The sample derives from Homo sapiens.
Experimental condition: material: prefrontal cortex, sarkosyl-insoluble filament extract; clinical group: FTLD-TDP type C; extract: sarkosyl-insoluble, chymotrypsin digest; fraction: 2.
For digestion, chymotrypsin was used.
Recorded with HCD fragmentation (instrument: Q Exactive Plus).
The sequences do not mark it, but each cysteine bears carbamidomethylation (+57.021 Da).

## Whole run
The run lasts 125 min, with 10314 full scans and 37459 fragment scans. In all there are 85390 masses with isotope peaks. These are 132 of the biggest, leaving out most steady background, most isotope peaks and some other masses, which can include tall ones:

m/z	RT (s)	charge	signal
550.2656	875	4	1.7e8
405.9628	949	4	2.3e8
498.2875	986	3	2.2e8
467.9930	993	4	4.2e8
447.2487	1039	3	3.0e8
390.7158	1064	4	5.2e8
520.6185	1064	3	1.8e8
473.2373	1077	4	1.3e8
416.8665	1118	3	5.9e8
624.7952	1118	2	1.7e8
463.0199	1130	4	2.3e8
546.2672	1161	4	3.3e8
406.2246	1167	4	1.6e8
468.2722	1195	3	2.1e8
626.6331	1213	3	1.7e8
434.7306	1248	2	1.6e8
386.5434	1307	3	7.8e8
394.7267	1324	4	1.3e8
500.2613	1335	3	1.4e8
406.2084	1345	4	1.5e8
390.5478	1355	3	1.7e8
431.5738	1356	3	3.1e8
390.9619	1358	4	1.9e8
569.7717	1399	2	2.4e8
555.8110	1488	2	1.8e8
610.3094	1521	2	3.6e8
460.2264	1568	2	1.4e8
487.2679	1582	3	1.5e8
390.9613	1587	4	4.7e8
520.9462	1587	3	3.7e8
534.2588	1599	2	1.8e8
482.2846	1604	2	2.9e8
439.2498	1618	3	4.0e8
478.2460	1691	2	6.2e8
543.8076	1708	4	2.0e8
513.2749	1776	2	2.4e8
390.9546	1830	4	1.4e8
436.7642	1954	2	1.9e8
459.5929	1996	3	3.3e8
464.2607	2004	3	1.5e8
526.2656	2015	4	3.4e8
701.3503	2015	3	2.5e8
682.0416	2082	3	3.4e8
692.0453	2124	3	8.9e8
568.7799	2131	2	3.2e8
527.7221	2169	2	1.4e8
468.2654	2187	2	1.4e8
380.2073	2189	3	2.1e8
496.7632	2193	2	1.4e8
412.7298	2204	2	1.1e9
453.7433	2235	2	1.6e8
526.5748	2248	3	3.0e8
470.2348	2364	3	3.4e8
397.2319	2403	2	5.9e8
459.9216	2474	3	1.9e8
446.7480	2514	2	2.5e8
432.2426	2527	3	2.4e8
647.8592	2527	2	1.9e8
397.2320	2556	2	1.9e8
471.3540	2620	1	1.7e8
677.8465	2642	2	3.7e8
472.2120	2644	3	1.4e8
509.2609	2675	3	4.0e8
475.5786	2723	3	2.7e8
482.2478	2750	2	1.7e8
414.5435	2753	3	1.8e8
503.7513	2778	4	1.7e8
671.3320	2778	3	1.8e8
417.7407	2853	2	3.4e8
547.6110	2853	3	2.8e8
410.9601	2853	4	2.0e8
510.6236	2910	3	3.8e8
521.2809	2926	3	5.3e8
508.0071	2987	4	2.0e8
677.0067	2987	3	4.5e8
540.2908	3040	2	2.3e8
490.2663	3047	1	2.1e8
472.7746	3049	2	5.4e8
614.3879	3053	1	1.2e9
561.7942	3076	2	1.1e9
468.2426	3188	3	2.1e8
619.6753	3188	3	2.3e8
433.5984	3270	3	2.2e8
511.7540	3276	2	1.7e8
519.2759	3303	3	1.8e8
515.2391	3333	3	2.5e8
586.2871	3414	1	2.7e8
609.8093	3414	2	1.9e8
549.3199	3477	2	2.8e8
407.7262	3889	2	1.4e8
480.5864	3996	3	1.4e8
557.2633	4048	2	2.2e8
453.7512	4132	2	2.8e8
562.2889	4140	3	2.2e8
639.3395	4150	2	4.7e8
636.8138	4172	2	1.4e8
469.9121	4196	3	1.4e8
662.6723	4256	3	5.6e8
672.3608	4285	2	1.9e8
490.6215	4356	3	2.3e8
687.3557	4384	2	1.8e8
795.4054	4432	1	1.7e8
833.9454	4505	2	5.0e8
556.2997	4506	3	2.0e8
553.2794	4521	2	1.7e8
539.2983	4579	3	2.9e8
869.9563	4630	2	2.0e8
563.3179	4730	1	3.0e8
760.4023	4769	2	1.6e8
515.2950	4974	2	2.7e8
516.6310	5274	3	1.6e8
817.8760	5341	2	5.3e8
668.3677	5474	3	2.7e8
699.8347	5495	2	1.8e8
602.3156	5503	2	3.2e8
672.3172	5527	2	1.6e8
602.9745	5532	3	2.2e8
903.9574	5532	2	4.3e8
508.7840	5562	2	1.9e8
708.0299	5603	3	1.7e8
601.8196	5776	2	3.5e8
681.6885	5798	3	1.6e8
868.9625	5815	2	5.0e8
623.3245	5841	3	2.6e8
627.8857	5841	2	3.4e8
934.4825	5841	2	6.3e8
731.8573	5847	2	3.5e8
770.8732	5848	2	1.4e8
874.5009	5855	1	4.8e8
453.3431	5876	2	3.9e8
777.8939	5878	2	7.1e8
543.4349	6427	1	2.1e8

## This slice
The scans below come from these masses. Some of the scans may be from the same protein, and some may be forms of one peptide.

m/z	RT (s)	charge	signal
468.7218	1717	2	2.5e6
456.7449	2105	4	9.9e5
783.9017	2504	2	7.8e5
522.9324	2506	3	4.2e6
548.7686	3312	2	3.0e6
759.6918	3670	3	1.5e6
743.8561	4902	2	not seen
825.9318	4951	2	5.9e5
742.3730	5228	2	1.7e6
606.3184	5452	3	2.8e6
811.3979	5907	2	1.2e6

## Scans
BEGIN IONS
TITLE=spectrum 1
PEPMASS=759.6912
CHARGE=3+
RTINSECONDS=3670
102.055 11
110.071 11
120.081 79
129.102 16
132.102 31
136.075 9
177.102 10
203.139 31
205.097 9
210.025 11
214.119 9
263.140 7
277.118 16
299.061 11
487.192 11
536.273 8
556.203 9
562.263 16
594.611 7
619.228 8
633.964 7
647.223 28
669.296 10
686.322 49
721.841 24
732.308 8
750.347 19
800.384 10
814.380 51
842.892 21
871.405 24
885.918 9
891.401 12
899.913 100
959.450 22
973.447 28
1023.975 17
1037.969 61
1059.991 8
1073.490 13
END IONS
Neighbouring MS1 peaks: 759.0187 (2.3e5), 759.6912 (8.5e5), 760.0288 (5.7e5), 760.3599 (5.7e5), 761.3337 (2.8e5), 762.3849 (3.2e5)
Potential peptides:
* RFQPAREGEAGGDAGQGGGFEAL: 90%
Source protein: Kelch repeat and BTB domain-containing protein 11 (KBTBD11, O94819)
Identified fragments: imm. E at 102.055; imm. F at 120.081; y1 at 132.102; internal-GF-CO at 177.102; y2 at 203.139; internal-GF at 205.097; internal-FE at 277.118; y5 at 536.273; b13^2+ at 686.322; b14^2+ at 721.841; b15^2+ at 750.347; b16^2+ at 814.380; b17^2+ at 842.892; b18^2+ at 871.405; b19-NH3^2+ at 891.401; b19^2+ at 899.913; b20^2+ at 973.447; b21^2+ at 1037.969; b22^2+ at 1073.490

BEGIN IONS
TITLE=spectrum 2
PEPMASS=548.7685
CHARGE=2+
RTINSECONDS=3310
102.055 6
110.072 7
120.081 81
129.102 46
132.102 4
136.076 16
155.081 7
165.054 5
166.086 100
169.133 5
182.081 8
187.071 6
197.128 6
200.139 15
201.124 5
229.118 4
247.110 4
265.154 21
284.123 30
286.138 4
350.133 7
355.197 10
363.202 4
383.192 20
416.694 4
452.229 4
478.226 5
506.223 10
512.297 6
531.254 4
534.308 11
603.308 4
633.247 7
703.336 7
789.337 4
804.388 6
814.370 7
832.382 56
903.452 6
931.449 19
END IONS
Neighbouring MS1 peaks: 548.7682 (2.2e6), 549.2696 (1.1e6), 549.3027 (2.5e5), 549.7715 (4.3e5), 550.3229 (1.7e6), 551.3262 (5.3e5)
Potential peptides:
* AKYGEPGEVF: 90%
Source protein: Splicing factor, proline- and glutamine-rich (SFPQ, P23246)
Identified fragments: imm. E at 102.055; imm. F at 120.081; imm. Y at 136.076; internal-PG at 155.081; y1 at 166.086; internal-GE at 187.071; b2 at 200.139; internal-EV-CO at 201.124; internal-EV at 229.118; y2 at 265.154; internal-GEP at 284.123; internal-GEV at 286.138; internal-YGE at 350.133; b3 at 363.202; internal-PGEV at 383.192; b8^2+ at 416.694; internal-KYGE at 478.226; b5-H2O at 531.254; b7 at 703.336; a8 at 804.388; b8-H2O at 814.370; b8 at 832.382; a9 at 903.452; b9 at 931.449

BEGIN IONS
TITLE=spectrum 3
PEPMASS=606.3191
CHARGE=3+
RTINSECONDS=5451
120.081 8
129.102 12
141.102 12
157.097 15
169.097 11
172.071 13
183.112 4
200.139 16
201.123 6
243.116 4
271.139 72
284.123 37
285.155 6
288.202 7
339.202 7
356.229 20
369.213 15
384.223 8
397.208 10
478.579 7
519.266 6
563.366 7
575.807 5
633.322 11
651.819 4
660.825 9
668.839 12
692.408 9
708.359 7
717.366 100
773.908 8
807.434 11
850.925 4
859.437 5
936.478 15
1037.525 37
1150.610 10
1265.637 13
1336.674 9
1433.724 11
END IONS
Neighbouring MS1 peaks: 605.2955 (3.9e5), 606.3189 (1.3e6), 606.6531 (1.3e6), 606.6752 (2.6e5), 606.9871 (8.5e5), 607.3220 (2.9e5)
Potential peptides:
* VGNLPADITEDEFKRL: 99%
Source protein: Splicing factor, proline- and glutamine-rich (SFPQ, P23246)
Identified fragments: imm. F at 120.081; a2 at 129.102; internal-PA-CO at 141.102; b2 at 157.097; internal-PA at 169.097; internal-GN at 172.071; y3-NH3^2+ at 200.139; b3 at 271.139; internal-PAD at 284.123; internal-GNL at 285.155; y2 at 288.202; a4 at 356.229; b4 at 384.223; internal-LPAD at 397.208; y8^2+ at 519.266; y4 at 563.366; y9^2+ at 575.807; y10^2+ at 633.322; y11^2+ at 668.839; y5 at 692.408; y12-H2O^2+ at 708.359; y12^2+ at 717.366; y13^2+ at 773.908; y6 at 807.434; y15-NH3^2+ at 850.925; y15^2+ at 859.437; y7 at 936.478; y8 at 1037.525; y9 at 1150.610; y10 at 1265.637; y11 at 1336.674; y12 at 1433.724

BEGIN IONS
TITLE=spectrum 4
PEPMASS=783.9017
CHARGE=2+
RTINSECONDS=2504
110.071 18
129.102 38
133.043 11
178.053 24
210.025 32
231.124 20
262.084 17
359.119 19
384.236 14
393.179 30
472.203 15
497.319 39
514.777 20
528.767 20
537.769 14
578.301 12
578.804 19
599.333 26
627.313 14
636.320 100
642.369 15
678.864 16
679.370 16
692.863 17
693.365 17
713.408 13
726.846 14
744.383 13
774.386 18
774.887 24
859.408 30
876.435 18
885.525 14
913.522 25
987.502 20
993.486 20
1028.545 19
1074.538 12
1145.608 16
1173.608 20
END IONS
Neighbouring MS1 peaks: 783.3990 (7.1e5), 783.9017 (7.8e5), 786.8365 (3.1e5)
Potential peptides:
* RQVISCDKSVCTL with an M+1 precursor: 90%
Source protein: GTP-binding protein Di-Ras1 (DIRAS1, O95057)
Identified fragments: imm. C(cam) at 133.043; b3 at 384.236; y3 at 393.179; b4 at 497.319; b9-H2O^2+ at 528.767; b9^2+ at 537.769; b10-H2O^2+ at 578.301; b10-H2O^2+ isotope at 578.804; b6 at 744.383; precursor-H2O^2+ at 774.386; precursor-NH3^2+ at 774.887; b7 at 859.408; b8 at 987.502; b9 at 1074.538; a10 at 1145.608; b10 at 1173.608

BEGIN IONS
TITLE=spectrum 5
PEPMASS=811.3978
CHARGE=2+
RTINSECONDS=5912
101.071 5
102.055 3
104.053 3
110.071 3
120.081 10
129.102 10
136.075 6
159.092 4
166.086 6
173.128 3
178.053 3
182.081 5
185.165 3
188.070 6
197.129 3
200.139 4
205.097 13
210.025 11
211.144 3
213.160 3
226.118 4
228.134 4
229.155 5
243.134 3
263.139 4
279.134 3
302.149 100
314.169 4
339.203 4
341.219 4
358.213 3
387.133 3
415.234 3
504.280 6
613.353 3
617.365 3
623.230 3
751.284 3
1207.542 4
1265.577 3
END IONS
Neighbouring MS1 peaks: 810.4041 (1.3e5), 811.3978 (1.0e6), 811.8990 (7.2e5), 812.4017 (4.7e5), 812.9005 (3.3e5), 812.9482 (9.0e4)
Potential peptides:
* IVQFGSTDDPFLPW: 90%
Source protein: Serine hydrolase RBBP9 (RBBP9, O75884)
Identified fragments: imm. Q at 101.071; imm. F at 120.081; imm. W at 159.092; a2 at 185.165; internal-VQ-CO at 200.139; y1 at 205.097; internal-LP at 211.144; b2 at 213.160; internal-VQ at 228.134; y2 at 302.149; b3 at 341.219; internal-PFL at 358.213; y3 at 415.234

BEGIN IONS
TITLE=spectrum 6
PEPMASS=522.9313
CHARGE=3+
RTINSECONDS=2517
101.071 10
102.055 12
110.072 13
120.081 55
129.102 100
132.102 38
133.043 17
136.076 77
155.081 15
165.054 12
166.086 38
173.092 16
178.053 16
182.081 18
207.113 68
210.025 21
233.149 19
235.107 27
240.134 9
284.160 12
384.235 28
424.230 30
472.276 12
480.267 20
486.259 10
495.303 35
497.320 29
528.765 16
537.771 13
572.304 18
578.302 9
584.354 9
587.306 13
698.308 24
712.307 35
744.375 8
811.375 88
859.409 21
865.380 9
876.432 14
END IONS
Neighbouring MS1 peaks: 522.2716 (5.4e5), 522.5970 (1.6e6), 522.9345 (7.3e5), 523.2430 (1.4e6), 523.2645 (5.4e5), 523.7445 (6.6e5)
Potential peptides:
* RQVISCDKSVCTL with an M+1 precursor: 99%
Source protein: GTP-binding protein Di-Ras1 (DIRAS1, O95057)
Identified fragments: imm. Q at 101.071; y1 at 132.102; imm. C(cam) at 133.043; y2 at 233.149; b3 at 384.235; b4 at 497.320; b9-H2O^2+ at 528.765; b9^2+ at 537.771; b10-H2O^2+ at 578.302; b5 at 584.354; b10^2+ at 587.306; b6 at 744.375; b7 at 859.409

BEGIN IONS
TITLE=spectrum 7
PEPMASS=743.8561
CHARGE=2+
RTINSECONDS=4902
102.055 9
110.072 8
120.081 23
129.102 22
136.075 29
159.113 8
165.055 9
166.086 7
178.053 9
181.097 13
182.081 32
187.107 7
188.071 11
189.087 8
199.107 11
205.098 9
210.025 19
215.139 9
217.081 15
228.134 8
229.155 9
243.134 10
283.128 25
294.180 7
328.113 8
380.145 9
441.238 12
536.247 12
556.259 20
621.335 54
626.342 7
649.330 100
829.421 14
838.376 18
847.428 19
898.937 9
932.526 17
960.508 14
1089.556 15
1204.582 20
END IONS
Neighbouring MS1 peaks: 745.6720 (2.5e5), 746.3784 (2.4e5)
Potential peptides:
* RDTYIPTIEDTY: 99%
Source protein: GTP-binding protein Di-Ras1 (DIRAS1, O95057)
Identified fragments: imm. E at 102.055; imm. Y at 136.075; internal-PT-H2O at 181.097; y1 at 182.081; internal-DT-CO at 189.087; internal-PT at 199.107; internal-TI at 215.139; internal-DT at 217.081; internal-IE at 243.134; y2 at 283.128; y3-H2O at 380.145; b4 at 536.247; internal-PTIED at 556.259; a5 at 621.335; b5 at 649.330; b7-H2O at 829.421; y7 at 838.376; b7 at 847.428; b8 at 960.508; b9 at 1089.556; b10 at 1204.582

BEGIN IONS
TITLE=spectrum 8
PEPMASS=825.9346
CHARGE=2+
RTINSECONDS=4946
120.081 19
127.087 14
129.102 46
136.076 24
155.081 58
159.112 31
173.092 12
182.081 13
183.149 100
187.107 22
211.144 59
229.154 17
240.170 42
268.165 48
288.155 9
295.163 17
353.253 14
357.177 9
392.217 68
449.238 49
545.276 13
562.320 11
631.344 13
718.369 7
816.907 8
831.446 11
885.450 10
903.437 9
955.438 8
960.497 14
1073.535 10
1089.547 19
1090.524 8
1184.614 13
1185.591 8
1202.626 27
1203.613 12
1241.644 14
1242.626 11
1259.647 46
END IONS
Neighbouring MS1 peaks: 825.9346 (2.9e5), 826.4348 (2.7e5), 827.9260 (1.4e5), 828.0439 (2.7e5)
Potential peptides:
* SVTSKQSLEELGPIY: 99%
Source protein: GTP-binding protein Di-Ras1 (DIRAS1, O95057)
Identified fragments: internal-GP-CO at 127.087; imm. Y at 136.076; internal-GP at 155.081; a2 at 159.112; y1 at 182.081; internal-PI-CO at 183.149; b2 at 187.107; internal-PI at 211.144; internal-LGP at 268.165; b3 at 288.155; y2 at 295.163; b4-H2O at 357.177; y3 at 392.217; y4 at 449.238; b10^2+ at 545.276; y5 at 562.320; b6 at 631.344; b7 at 718.369; b8 at 831.446; b9 at 960.497; b10 at 1089.547; b11-H2O at 1184.614; b11-NH3 at 1185.591; b11 at 1202.626; b12-H2O at 1241.644; b12-NH3 at 1242.626; b12 at 1259.647

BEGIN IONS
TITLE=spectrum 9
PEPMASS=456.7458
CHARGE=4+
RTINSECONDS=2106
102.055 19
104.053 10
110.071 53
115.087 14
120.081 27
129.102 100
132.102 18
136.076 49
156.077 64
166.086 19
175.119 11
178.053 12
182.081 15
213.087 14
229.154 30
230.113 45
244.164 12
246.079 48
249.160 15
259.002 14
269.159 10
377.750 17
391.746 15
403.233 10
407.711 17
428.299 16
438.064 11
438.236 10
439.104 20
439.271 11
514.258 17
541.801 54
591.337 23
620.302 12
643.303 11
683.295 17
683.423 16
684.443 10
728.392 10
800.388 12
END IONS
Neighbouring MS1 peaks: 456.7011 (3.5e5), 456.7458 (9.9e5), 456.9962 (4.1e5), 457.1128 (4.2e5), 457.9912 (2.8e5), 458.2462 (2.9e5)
Potential peptides:
* KEQQEVADRLETKLH: 90%
Source protein: Serine hydrolase RBBP9 (RBBP9, O75884)
Identified fragments: imm. E at 102.055; imm. H at 110.071; y1 at 156.077; y2 at 269.159; b4 at 514.258; y9^2+ at 541.801; y10^2+ at 591.337; b5 at 643.303

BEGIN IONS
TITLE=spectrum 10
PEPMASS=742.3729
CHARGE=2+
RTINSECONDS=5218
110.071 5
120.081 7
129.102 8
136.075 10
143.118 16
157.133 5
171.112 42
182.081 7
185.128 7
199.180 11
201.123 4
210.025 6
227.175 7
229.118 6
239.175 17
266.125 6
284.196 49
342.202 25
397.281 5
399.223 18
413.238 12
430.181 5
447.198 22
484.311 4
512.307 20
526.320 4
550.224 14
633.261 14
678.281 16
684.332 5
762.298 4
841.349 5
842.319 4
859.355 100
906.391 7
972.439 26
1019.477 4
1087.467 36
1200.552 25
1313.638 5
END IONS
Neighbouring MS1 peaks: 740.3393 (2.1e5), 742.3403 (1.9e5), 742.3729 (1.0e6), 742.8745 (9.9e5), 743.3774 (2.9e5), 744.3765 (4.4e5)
Potential peptides:
* VAILDLPEGEHQY: 99%
Source protein: 5'-AMP-activated protein kinase subunit beta-1 (PRKAB1, Q9Y478) (or a close relative)
Identified fragments: imm. H at 110.071; imm. Y at 136.075; a2 at 143.118; internal-AI-CO at 157.133; b2 at 171.112; y1 at 182.081; internal-AI at 185.128; internal-IL-CO at 199.180; internal-LD-CO at 201.123; internal-IL at 227.175; internal-LD at 229.118; internal-HQ at 266.125; b3 at 284.196; internal-ILD at 342.202; b4 at 397.281; internal-AILD at 413.238; y7^2+ at 430.181; y3 at 447.198; a5 at 484.311; b5 at 512.307; internal-PEGEH at 550.224; y5 at 633.261; internal-PEGEHQ at 678.281; y12-NH3^2+ at 684.332; y6 at 762.298; y7-H2O at 841.349; y7 at 859.355; y8 at 972.439; y9 at 1087.467; y10 at 1200.552; y11 at 1313.638

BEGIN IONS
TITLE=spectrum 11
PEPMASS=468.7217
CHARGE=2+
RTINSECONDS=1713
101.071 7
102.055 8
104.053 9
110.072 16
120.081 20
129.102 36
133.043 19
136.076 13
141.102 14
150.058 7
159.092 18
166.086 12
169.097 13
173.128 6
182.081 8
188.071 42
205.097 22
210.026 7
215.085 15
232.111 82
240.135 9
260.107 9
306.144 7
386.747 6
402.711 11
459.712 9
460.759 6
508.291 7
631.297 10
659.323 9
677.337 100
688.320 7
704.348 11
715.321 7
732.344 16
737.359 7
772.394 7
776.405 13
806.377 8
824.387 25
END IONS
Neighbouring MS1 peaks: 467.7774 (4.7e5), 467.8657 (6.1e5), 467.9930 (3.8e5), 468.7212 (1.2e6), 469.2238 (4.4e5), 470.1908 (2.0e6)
Potential peptides:
* CVSRAGTW: 99%
Source protein: Kelch repeat and BTB domain-containing protein 11 (KBTBD11, O94819)
Identified fragments: a1 at 133.043; imm. W at 159.092; y1 at 205.097; a2 at 232.111; b2 at 260.107; y2 at 306.144; precursor-H2O^2+ at 459.712; b6 at 631.297; y6-H2O at 659.323; y6 at 677.337; a7 at 704.348; b7-NH3 at 715.321; b7 at 732.344; y7 at 776.405

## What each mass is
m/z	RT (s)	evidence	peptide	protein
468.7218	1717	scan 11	CVSRAGTW	KBTBD11
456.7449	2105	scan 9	KEQQEVADRLETKLH	RBBP9
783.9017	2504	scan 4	RQVISCDKSVCTL with an M+1 precursor	DIRAS1
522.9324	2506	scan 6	RQVISCDKSVCTL with an M+1 precursor	DIRAS1
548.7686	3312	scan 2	AKYGEPGEVF	SFPQ
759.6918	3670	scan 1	RFQPAREGEAGGDAGQGGGFEAL	KBTBD11
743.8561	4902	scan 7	RDTYIPTIEDTY	DIRAS1
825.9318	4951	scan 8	SVTSKQSLEELGPIY	DIRAS1
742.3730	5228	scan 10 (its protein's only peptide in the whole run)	VAILDLPEGEHQY	PRKAB1 (or a close relative) (rests on one peptide)
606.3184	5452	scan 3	VGNLPADITEDEFKRL	SFPQ
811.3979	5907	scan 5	IVQFGSTDDPFLPW	RBBP9

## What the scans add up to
- Scans 1 and 11: 2 peptides of Kelch repeat and BTB domain-containing protein 11 (KBTBD11, O94819). These scans cover residues 564-594 of its 623 residues.
- Scans 2 and 3: 2 peptides of Splicing factor, proline- and glutamine-rich (SFPQ, P23246). These scans cover residues 301-316 and 318-327 of its 707 residues.
- Scans 4, 6, 7 and 8: 3 peptides of GTP-binding protein Di-Ras1 (DIRAS1, O95057). These scans cover residues 33-57 and 87-101 of its 198 residues.
- Scans 5 and 9: 2 peptides of Serine hydrolase RBBP9 (RBBP9, O75884). These scans cover residues 130-158 of its 186 residues.